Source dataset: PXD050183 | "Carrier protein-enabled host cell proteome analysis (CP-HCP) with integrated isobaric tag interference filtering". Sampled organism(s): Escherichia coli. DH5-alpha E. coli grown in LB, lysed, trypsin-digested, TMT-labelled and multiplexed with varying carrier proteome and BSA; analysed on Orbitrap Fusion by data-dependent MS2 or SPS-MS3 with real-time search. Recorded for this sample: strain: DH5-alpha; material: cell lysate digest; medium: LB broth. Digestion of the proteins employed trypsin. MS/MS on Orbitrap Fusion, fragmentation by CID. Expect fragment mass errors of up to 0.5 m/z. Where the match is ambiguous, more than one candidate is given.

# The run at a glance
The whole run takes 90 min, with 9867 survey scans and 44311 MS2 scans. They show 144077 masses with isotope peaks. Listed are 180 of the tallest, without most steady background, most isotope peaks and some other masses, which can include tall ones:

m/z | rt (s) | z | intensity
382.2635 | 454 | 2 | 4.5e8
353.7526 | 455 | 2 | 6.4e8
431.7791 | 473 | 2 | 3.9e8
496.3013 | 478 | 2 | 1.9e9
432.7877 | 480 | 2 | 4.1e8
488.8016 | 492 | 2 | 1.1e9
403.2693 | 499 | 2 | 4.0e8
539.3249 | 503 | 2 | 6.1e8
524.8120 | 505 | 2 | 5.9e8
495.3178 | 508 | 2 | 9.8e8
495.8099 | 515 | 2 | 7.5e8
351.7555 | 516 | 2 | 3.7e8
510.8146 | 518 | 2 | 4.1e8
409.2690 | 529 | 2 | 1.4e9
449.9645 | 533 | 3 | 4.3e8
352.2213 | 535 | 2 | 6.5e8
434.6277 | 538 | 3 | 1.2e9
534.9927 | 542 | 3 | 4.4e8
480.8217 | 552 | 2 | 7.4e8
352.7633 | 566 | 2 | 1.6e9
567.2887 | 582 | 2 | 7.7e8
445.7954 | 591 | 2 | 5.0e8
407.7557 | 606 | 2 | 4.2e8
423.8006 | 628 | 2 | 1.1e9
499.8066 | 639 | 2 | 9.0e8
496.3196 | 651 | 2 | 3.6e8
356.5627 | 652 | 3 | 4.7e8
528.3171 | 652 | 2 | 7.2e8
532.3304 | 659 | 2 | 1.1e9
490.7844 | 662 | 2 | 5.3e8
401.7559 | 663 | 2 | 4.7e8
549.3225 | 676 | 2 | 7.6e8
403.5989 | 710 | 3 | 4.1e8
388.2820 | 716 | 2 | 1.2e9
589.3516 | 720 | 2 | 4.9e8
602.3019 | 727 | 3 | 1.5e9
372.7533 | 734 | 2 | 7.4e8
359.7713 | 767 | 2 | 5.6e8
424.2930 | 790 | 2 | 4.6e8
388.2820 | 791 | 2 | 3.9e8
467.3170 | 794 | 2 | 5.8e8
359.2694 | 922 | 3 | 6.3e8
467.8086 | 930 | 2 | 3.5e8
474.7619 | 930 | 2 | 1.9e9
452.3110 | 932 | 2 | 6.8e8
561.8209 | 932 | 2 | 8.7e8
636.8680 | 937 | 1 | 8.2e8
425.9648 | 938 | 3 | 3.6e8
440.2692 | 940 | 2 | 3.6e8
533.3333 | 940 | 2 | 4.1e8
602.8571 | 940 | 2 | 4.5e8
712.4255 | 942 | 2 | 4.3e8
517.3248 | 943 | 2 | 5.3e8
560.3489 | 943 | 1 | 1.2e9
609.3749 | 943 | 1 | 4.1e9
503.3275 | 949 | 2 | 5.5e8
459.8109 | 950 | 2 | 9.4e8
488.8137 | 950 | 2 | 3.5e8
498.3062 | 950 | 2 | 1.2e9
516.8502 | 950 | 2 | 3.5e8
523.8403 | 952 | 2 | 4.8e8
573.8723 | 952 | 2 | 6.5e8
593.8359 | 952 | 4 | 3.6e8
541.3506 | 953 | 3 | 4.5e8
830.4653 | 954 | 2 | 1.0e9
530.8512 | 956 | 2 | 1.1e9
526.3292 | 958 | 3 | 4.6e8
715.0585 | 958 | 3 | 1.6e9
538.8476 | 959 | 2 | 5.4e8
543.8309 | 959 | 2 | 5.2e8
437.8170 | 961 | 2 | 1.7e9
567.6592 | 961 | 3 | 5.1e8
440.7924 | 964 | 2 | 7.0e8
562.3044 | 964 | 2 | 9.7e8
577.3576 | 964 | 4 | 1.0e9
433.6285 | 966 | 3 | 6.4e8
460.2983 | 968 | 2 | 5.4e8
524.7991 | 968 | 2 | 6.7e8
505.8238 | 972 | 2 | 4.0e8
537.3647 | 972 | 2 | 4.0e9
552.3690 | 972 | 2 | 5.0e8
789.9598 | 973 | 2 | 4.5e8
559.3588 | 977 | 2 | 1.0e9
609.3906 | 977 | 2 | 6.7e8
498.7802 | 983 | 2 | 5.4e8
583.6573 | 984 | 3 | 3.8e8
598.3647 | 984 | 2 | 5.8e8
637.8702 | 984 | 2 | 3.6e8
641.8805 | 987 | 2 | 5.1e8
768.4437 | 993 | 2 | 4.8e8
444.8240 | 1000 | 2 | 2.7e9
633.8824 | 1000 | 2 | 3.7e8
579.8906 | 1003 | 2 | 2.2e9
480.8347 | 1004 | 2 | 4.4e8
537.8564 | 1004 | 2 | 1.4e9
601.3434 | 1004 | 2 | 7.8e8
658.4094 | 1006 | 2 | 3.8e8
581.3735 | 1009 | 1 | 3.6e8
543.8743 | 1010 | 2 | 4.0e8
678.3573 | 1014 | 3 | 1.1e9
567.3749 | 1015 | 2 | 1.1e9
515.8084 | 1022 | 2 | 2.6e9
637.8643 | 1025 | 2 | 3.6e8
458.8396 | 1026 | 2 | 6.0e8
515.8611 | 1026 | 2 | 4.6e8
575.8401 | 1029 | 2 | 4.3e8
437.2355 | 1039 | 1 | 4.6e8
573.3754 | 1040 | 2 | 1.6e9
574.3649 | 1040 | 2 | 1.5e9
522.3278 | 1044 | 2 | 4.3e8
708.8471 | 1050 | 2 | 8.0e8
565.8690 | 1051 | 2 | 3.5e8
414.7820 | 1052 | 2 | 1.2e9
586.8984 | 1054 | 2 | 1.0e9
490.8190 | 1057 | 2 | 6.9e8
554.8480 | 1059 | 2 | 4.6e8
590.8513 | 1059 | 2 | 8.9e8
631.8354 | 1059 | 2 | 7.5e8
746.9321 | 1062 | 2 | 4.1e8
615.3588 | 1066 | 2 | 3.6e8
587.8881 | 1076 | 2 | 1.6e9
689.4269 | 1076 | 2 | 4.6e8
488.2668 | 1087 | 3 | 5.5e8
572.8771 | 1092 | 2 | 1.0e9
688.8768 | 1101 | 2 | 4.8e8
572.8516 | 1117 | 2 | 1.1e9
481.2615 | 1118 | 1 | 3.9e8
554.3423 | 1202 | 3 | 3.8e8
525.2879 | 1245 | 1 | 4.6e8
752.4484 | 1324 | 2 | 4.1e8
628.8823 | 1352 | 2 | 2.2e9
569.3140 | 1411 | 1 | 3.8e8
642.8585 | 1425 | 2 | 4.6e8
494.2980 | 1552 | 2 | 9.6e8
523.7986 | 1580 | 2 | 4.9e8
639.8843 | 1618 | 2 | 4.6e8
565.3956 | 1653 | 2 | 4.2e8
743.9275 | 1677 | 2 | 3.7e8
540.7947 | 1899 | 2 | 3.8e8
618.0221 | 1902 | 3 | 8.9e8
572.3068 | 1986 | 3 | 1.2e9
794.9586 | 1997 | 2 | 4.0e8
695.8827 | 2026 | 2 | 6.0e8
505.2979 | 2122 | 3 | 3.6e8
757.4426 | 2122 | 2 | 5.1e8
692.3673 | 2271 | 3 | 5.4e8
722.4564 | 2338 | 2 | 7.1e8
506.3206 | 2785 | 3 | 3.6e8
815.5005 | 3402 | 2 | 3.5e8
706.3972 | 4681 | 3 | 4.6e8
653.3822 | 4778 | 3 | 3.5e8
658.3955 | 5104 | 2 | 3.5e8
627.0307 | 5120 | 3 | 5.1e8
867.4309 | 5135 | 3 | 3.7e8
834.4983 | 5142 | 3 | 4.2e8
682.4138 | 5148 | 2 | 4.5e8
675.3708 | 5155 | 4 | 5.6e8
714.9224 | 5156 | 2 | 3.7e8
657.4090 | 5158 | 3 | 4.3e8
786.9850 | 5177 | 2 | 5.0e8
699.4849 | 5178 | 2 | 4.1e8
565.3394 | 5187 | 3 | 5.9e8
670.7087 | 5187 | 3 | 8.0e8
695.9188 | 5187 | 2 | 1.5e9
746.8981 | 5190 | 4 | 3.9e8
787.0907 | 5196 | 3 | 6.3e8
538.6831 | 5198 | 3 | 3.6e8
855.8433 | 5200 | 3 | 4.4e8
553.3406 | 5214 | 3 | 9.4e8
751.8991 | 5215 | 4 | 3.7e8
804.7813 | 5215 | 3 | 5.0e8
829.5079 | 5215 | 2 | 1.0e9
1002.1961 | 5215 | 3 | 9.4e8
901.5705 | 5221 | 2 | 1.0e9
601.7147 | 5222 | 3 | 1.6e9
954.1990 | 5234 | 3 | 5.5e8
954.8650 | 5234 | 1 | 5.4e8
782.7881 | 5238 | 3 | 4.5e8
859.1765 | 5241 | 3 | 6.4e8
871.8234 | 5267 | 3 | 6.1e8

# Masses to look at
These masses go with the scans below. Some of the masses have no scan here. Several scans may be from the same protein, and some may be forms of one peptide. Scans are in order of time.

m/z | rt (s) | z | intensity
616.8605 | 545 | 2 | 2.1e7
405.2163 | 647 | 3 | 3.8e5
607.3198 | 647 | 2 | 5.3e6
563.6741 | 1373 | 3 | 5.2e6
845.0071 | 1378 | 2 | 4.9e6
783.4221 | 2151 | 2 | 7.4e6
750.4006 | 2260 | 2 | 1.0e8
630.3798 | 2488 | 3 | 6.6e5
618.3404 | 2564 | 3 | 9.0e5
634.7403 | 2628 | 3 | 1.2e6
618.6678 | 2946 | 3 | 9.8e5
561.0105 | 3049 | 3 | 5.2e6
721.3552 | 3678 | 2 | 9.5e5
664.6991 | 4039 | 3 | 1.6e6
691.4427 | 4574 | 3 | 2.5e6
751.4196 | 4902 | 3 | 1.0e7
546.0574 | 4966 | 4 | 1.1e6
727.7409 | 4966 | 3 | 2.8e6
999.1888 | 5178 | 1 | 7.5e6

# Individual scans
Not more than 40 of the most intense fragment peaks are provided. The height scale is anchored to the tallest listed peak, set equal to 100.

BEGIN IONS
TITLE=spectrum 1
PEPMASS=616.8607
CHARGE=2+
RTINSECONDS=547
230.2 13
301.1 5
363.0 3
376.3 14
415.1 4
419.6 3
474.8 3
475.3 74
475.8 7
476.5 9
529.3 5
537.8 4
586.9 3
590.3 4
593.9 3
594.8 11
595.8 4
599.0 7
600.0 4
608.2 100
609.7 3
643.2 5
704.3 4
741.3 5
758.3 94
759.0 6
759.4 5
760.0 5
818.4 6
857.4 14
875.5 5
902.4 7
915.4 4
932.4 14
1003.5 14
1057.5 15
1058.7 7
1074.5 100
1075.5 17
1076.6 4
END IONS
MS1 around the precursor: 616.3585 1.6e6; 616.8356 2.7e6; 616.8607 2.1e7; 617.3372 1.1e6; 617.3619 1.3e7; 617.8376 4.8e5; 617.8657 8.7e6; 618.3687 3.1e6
First choice: [TMT6plex]-ANNNDVK[TMT6plex]
Match probability: 0.99
Could also be: nothing close
Source protein: Glutamine-binding periplasmic protein (glnH, P0AEQ5)
Peak identities: 301.1 -> b(1), 376.3 -> y(1), 415.1 -> b(2), 475.3 -> y(2), 529.3 -> b(3), 590.3 -> y(3), 608.2 -> p-H2O++, 643.2 -> b(4), 704.3 -> y(4), 741.3 -> b(5)-NH3, 758.3 -> b(5), 818.4 -> y(5), 857.4 -> b(6), 915.4 -> y(6)-NH3, 932.4 -> y(6)

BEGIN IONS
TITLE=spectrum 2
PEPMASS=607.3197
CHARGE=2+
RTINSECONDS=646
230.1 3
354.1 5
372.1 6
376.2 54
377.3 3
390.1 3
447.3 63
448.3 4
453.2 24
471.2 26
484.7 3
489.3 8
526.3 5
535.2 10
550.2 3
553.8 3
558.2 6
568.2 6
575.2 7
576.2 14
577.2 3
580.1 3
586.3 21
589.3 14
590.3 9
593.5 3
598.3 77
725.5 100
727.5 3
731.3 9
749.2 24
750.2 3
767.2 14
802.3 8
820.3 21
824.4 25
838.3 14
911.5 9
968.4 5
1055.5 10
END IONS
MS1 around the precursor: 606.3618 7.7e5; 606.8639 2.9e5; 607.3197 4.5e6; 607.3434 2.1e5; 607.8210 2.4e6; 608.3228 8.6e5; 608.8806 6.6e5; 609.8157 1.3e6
First choice: SGTGSVDYAK[TMT6plex]
Match probability: 0.99
Could also be: nothing close
Source protein: Glutamine-binding periplasmic protein (glnH, P0AEQ5)
Peak identities: 372.1 -> b(5)-H2O, 376.2 -> y(1), 377.3 -> y(1) M+1, 390.1 -> b(5), 447.3 -> y(2), 448.3 -> y(2) M+1, 471.2 -> b(6)-H2O, 484.7 -> y(7)++, 489.3 -> b(6), 526.3 -> y(8)-H2O++, 535.2 -> y(8)++, 576.2 -> a(7), 586.3 -> b(7)-H2O, 598.3 -> p-H2O++, 725.5 -> y(4), 749.2 -> b(8)-H2O, 750.2 -> b(8)-H2O M+1, 767.2 -> b(8), 820.3 -> b(9)-H2O, 824.4 -> y(5), 838.3 -> b(9), 911.5 -> y(6), 968.4 -> y(7)

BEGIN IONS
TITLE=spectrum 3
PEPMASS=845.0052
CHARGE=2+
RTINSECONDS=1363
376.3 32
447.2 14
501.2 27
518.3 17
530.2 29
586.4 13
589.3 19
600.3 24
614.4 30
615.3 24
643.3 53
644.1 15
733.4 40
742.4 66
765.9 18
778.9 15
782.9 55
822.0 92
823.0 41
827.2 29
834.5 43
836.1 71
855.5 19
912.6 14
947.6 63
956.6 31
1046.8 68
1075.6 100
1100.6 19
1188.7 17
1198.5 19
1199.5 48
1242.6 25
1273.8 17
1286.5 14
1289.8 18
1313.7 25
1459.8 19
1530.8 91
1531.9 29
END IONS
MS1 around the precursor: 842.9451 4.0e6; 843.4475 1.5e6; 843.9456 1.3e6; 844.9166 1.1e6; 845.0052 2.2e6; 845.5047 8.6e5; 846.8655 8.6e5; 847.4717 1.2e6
First choice: [TMT6plex]-GITLPSNSTGGVK[TMT6plex]
Match probability: 0.99
Could also be: nothing close
Source protein: Acyl-coenzyme A dehydrogenase (fadE, Q47146)
Peak identities: 376.3 -> y(1), 501.2 -> b(3), 586.4 -> a(4), 589.3 -> y(4), 614.4 -> b(4), 836.1 -> p-H2O++, 912.6 -> b(7), 1075.6 -> y(9), 1100.6 -> b(9), 1188.7 -> y(10), 1289.8 -> y(11), 1313.7 -> b(12)

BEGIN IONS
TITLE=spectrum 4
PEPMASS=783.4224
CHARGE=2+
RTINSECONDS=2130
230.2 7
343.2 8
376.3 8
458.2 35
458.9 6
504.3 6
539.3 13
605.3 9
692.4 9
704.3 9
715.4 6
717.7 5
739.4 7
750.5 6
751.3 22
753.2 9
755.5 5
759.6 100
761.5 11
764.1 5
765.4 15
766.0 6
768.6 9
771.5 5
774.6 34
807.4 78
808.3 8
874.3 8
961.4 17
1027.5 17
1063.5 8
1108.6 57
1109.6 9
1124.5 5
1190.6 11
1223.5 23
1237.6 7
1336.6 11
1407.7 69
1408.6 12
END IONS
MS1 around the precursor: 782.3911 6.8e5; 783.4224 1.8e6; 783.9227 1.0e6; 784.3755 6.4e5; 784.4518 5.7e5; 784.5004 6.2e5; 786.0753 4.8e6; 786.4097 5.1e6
First choice: [TMT6plex]-IDFSDGYYK[TMT6plex]
Match probability: 0.99
Could also be: nothing close
Source protein: Glutamine-binding periplasmic protein (glnH, P0AEQ5)
Peak identities: 343.2 -> b(1), 376.3 -> y(1), 458.2 -> b(2), 539.3 -> y(2), 605.3 -> b(3), 692.4 -> b(4), 759.6 -> y(4), 774.6 -> p-H2O++, 807.4 -> b(5), 808.3 -> b(5) M+1, 874.3 -> y(5), 961.4 -> y(6), 1027.5 -> b(7), 1108.6 -> y(7), 1109.6 -> y(7) M+1, 1190.6 -> b(8), 1223.5 -> y(8)

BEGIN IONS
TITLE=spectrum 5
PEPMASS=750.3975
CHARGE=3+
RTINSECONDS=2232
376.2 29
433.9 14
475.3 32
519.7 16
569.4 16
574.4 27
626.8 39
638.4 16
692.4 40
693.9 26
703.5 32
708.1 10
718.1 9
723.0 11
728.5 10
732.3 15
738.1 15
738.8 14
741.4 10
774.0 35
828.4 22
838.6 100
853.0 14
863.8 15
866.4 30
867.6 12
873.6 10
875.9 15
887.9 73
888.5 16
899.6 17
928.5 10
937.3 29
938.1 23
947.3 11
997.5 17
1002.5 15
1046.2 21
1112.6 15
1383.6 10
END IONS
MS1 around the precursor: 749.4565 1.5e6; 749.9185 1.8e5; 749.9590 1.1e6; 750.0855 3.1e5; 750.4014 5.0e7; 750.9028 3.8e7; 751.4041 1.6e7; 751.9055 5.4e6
First choice: unassigned

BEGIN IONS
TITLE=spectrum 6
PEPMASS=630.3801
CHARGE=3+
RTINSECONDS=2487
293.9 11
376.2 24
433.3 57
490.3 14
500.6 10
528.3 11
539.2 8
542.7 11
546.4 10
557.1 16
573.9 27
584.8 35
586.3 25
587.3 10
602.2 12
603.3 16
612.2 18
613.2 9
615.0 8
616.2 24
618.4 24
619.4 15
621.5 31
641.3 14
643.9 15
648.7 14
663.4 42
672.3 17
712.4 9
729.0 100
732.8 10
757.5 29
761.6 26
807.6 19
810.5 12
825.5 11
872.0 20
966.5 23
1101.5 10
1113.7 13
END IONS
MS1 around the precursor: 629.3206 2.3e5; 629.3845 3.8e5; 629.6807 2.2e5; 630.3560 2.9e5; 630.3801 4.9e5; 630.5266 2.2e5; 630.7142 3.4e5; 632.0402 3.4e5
First choice: [TMT6plex]-AQVAIITASDSGIGK[TMT6plex]
Match probability: 0.99
Could also be: nothing close
Source protein: Uncharacterized oxidoreductase YohF (yohF, P33368)
Peak identities: 376.2 -> y(1), 433.3 -> y(2), 490.3 -> b(8)-H2O++, 528.3 -> b(3), 542.7 -> b(9)++, 546.4 -> y(3), 586.3 -> y(4)-NH3, 587.3 -> y(4)-NH3 M+1, 603.3 -> y(4), 643.9 -> b(11)++, 663.4 -> b(12)-H2O++, 712.4 -> b(5), 729.0 -> b(13)++, 757.5 -> b(14)++, 825.5 -> b(6)

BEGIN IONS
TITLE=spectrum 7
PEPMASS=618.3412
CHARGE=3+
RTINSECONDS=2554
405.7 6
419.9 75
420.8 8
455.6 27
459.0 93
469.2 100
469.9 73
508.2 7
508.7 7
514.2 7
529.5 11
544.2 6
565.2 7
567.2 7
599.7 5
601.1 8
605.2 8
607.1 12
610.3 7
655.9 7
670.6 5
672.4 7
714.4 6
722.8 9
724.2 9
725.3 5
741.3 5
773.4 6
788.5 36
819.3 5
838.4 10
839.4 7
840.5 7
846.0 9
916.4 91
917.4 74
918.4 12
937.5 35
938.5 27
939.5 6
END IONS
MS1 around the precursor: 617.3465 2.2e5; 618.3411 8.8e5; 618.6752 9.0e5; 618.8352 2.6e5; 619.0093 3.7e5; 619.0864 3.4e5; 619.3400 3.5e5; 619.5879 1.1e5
First choice: [TMT6plex]-HFPLNVPFQNGPTR
Match probability: 0.99
Could also be: nothing close
Source protein: Acyl-coenzyme A dehydrogenase (fadE, Q47146)
Peak identities: 419.9 -> b(5)++, 459.0 -> y(8)++, 469.2 -> b(6)++, 508.2 -> y(9)++, 514.2 -> b(2), 544.2 -> y(5), 565.2 -> y(10)++, 672.4 -> y(6), 819.3 -> y(7), 838.4 -> b(5), 916.4 -> y(8), 937.5 -> b(6)

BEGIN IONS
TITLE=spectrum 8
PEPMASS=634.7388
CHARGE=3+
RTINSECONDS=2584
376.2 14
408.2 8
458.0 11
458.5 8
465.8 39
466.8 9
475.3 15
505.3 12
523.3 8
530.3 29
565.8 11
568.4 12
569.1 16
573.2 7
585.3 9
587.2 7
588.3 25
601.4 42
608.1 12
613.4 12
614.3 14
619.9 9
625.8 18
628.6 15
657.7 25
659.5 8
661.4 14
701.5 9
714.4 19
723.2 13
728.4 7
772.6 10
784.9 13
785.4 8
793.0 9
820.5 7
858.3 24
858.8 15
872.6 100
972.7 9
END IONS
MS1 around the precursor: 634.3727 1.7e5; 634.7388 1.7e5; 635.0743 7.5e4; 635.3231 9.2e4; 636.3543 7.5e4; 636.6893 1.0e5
First choice: [TMT6plex]-IDK[TMT6plex]DEAAILVK[TMT6plex]
Match probability: 0.99
Could also be: nothing close
Source protein: Acyl-coenzyme A dehydrogenase (fadE, Q47146)
Peak identities: 376.2 -> y(1), 408.2 -> b(3)++, 465.8 -> b(4)++, 475.3 -> y(2), 530.3 -> b(5)++, 565.8 -> b(6)++, 588.3 -> y(3), 601.4 -> b(7)++, 657.7 -> b(8)++, 701.5 -> y(4), 723.2 -> y(9)++, 772.6 -> y(5), 972.7 -> y(7)

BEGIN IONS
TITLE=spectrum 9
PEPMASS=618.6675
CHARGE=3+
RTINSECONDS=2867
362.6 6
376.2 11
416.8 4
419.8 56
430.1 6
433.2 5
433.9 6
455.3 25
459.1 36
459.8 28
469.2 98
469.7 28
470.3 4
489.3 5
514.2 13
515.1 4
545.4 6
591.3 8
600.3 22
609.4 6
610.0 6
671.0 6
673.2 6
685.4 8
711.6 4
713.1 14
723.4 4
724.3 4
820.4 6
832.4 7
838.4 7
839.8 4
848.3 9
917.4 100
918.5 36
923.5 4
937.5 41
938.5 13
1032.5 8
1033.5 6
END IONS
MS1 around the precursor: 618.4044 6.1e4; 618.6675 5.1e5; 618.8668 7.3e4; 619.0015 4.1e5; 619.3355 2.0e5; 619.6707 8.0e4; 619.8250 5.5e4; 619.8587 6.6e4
Relative to scan 7, this peptide measures about 0.98 Da heavier. Recurring here: scan 7's b(2), b(5), b(5)++, b(6), b(6)++ and y(8)++.
First choice: [TMT6plex]-HFPLNVPFQN[Deamidated]GPTR
Match probability: 0.98
Could also be: nothing close
Source protein: Acyl-coenzyme A dehydrogenase (fadE, Q47146)
Peak identities: 419.8 -> b(5)++, 430.1 -> y(4), 459.1 -> y(8)++, 469.2 -> b(6)++, 514.2 -> b(2), 515.1 -> b(2) M+1, 545.4 -> y(5), 591.3 -> b(8)++, 671.0 -> y(12)++, 673.2 -> y(6), 713.1 -> b(10)++, 724.3 -> b(4), 838.4 -> b(5), 917.4 -> y(8), 918.5 -> y(8) M+1, 937.5 -> b(6), 938.5 -> b(6) M+1

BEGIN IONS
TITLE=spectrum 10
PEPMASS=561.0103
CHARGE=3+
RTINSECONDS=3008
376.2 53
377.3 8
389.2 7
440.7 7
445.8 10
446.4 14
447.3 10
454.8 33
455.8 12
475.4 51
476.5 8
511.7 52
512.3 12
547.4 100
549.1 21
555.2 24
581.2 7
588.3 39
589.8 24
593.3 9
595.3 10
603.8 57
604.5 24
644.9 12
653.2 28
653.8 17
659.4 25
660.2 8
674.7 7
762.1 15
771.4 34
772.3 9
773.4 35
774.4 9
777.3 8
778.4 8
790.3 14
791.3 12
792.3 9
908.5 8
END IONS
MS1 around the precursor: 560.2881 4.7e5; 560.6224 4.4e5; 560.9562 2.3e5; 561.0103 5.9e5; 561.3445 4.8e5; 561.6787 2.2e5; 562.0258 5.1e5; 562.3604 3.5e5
First choice: [TMT6plex]-LDELAHNALVK[TMT6plex]
Match probability: 0.98
Could also be: nothing close
Source protein: Acyl-coenzyme A dehydrogenase (fadE, Q47146)
Peak identities: 376.2 -> y(1), 445.8 -> b(6)-H2O++, 454.8 -> b(6)++, 475.4 -> y(2), 476.5 -> y(2) M+1, 511.7 -> b(7)++, 547.4 -> b(8)++, 555.2 -> p-H2O+++, 588.3 -> y(3), 595.3 -> b(9)-NH3++ or b(9)-H2O++, 603.8 -> b(9)++, 653.2 -> b(10)++, 659.4 -> y(4), 660.2 -> y(4) M+1, 771.4 -> b(5), 772.3 -> b(5) M+1, 773.4 -> y(5), 774.4 -> y(5) M+1, 908.5 -> b(6)

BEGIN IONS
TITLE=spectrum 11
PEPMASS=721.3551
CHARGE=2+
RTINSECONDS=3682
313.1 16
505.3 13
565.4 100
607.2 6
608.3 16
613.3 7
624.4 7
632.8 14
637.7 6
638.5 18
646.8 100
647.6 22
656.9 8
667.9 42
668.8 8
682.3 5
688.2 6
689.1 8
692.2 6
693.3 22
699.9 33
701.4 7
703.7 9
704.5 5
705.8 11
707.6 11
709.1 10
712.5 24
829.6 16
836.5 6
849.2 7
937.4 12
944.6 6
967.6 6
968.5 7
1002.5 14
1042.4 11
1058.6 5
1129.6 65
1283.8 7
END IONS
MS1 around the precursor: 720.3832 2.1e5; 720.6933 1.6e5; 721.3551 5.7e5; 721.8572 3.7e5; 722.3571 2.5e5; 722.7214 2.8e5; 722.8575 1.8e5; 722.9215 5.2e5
First choice: [TMT6plex]-QFPNIDNAYM
Match probability: 0.99
Could also be: nothing close
Source protein: Glutamine-binding periplasmic protein (glnH, P0AEQ5)
Peak identities: 313.1 -> y(2), 505.3 -> b(2), 613.3 -> y(5), 712.5 -> p-H2O++, 829.6 -> b(5), 937.4 -> y(8), 944.6 -> b(6), 1058.6 -> b(7), 1129.6 -> b(8)

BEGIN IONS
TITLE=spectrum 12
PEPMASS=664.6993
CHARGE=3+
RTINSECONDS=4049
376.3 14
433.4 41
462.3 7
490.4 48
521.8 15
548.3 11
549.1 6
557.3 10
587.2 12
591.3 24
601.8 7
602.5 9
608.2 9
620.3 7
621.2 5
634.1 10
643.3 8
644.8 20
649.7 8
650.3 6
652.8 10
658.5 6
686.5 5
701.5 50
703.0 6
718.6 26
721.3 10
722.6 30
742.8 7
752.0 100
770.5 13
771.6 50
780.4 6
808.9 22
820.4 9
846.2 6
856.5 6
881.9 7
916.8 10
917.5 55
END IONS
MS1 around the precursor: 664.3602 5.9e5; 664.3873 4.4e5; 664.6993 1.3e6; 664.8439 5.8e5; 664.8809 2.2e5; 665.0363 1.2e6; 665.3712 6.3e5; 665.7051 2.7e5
First choice: [TMT6plex]-GQQSIIDAMDITGGK[TMT6plex]
Match probability: 0.90
Could also be: nothing close
Source protein: Acyl-coenzyme A dehydrogenase (fadE, Q47146)
Peak identities: 376.3 -> y(1), 433.4 -> y(2), 490.4 -> y(3), 521.8 -> b(8)++, 587.2 -> b(9)++, 591.3 -> y(4), 644.8 -> b(10)++, 686.5 -> y(5)-H2O, 701.5 -> b(11)++, 752.0 -> b(12)++, 771.6 -> b(13)-H2O++, 808.9 -> b(14)++, 856.5 -> b(6)

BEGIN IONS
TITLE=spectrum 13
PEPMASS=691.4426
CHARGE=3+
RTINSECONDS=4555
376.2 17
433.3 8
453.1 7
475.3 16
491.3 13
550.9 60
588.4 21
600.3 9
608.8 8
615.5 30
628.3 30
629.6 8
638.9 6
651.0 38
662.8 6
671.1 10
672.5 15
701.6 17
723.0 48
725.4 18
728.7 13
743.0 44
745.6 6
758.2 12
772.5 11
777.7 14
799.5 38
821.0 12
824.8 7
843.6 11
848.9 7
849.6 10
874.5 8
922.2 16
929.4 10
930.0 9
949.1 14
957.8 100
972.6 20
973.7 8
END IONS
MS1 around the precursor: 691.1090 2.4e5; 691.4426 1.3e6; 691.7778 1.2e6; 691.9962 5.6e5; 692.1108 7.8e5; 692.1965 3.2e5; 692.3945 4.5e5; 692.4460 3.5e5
Compared with scan 8, the neutral mass is about 170.11 Da heavier. Shared peaks include scan 8's y(1), y(2), y(3), y(5), y(7) and y(9)++. Shifted by that mass, divided by the ion's charge: scan 8's b(4)++ to 550.9 (b(6)++ here), b(5)++ to 615.5 (b(7)++ here), b(6)++ to 651.0 (b(8)++ here), b(8)++ to 743.0 (b(10)++ here).
First choice: [TMT6plex]-GLIDK[TMT6plex]DEAAILVK[TMT6plex]
Match probability: 0.99
Could also be: nothing close
Source protein: Acyl-coenzyme A dehydrogenase (fadE, Q47146)
Peak identities: 376.2 -> y(1), 475.3 -> y(2), 550.9 -> b(6)++, 588.4 -> y(3), 615.5 -> b(7)++, 628.3 -> b(4), 651.0 -> b(8)++, 723.0 -> y(9)++, 743.0 -> b(10)++, 772.5 -> y(5), 799.5 -> b(11)++, 843.6 -> y(6), 848.9 -> b(12)++, 972.6 -> y(7), 973.7 -> y(7) M+1

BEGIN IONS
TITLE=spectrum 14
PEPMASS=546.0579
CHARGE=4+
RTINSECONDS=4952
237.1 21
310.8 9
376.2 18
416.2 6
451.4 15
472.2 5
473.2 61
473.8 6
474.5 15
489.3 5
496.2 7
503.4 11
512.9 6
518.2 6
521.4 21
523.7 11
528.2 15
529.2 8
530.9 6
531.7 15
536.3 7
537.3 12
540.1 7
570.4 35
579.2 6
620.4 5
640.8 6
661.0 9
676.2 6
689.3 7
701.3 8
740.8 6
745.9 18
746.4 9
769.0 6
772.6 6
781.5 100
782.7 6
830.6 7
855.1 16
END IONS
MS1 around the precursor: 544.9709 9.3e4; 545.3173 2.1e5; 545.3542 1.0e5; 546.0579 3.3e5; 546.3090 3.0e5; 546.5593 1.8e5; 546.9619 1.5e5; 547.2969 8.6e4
First choice: [TMT6plex]-VGDSLEAQQYGIAFPK[TMT6plex]
Match probability: 0.90
Could also be: nothing close
Source protein: Glutamine-binding periplasmic protein (glnH, P0AEQ5)
Peak identities: 237.1 -> y(2)++, 310.8 -> y(3)++, 376.2 -> y(1), 451.4 -> b(7)++, 473.2 -> y(2), 512.9 -> y(7)++, 570.4 -> b(9)-H2O++, 579.2 -> b(9)++, 620.4 -> y(3), 640.8 -> y(9)++, 661.0 -> b(10)++, 689.3 -> b(11)++, 701.3 -> b(5), 740.8 -> y(11)++, 745.9 -> b(12)++, 781.5 -> b(13)++, 830.6 -> b(6), 855.1 -> b(14)++

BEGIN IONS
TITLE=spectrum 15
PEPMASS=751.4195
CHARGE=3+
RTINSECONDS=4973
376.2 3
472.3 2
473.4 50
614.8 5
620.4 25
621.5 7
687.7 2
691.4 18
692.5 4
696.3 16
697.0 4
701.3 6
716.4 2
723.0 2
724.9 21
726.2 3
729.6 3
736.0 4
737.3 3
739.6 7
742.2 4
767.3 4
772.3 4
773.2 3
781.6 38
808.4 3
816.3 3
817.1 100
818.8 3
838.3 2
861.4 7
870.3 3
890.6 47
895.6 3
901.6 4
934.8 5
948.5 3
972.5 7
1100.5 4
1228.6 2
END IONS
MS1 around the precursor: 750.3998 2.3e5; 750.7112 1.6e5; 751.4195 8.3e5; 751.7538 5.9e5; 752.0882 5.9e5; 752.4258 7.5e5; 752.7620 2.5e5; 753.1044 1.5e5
Against scan 14, this peptide measures about 71.03 Da heavier. Recurring here: that scan's y(1), y(2) and y(3). Shifted by that mass, divided by the ion's charge: that scan's b(6) to 901.6 (b(7) here), b(9)++ to 614.8 (b(10)++ here), b(10)++ to 696.3 (b(11)++ here), b(11)++ to 724.9 (b(12)++ here), b(12)++ to 781.6 (b(13)++ here).
First choice: [TMT6plex]-AVGDSLEAQQYGIAFPK[TMT6plex]
Match probability: 0.99
Could also be: nothing close
Source protein: Glutamine-binding periplasmic protein (glnH, P0AEQ5)
Peak identities: 376.2 -> y(1), 473.4 -> y(2), 614.8 -> b(10)++, 620.4 -> y(3), 621.5 -> y(3) M+1, 691.4 -> y(4), 692.5 -> y(4) M+1, 696.3 -> b(11)++, 724.9 -> b(12)++, 781.6 -> b(13)++, 817.1 -> b(14)++, 861.4 -> y(6), 890.6 -> b(15)++, 901.6 -> b(7), 972.5 -> b(8), 1100.5 -> b(9), 1228.6 -> b(10)

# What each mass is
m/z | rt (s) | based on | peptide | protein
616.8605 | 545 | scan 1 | [TMT6plex]-ANNNDVK[TMT6plex] | glnH
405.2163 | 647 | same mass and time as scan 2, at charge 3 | SGTGSVDYAK[TMT6plex] | glnH
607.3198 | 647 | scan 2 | SGTGSVDYAK[TMT6plex] | glnH
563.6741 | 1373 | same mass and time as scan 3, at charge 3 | [TMT6plex]-GITLPSNSTGGVK[TMT6plex] | fadE
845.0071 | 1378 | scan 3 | [TMT6plex]-GITLPSNSTGGVK[TMT6plex] | fadE
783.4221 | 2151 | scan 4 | [TMT6plex]-IDFSDGYYK[TMT6plex] | glnH
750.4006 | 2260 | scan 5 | unknown | -
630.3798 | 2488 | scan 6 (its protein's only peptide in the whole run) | [TMT6plex]-AQVAIITASDSGIGK[TMT6plex] | yohF (rests on one peptide)
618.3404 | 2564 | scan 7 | [TMT6plex]-HFPLNVPFQNGPTR | fadE
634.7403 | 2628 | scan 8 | [TMT6plex]-IDK[TMT6plex]DEAAILVK[TMT6plex] | fadE
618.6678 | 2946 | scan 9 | [TMT6plex]-HFPLNVPFQN[Deamidated]GPTR | fadE
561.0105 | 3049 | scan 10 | [TMT6plex]-LDELAHNALVK[TMT6plex] | fadE
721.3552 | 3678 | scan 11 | [TMT6plex]-QFPNIDNAYM | glnH
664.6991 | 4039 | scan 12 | [TMT6plex]-GQQSIIDAMDITGGK[TMT6plex] | fadE
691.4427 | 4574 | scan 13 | [TMT6plex]-GLIDK[TMT6plex]DEAAILVK[TMT6plex] | fadE
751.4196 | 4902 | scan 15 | [TMT6plex]-AVGDSLEAQQYGIAFPK[TMT6plex] | glnH
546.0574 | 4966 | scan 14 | [TMT6plex]-VGDSLEAQQYGIAFPK[TMT6plex] | glnH
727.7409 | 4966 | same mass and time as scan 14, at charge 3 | [TMT6plex]-VGDSLEAQQYGIAFPK[TMT6plex] | glnH
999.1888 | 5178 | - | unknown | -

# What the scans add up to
- Scans 1, 2, 4, 11, 14 and 15: 6 peptides of Glutamine-binding periplasmic protein (glnH, P0AEQ5). These scans cover residues 101-109, 118-124, 138-147, 157-166 and 197-213 of its 248 residues.
- Scans 3, 7, 8, 9, 10, 12 and 13: 6 peptides of Acyl-coenzyme A dehydrogenase (fadE, Q47146). These scans cover residues 328-341, 375-387, 459-473 and 755-778 of its 814 residues.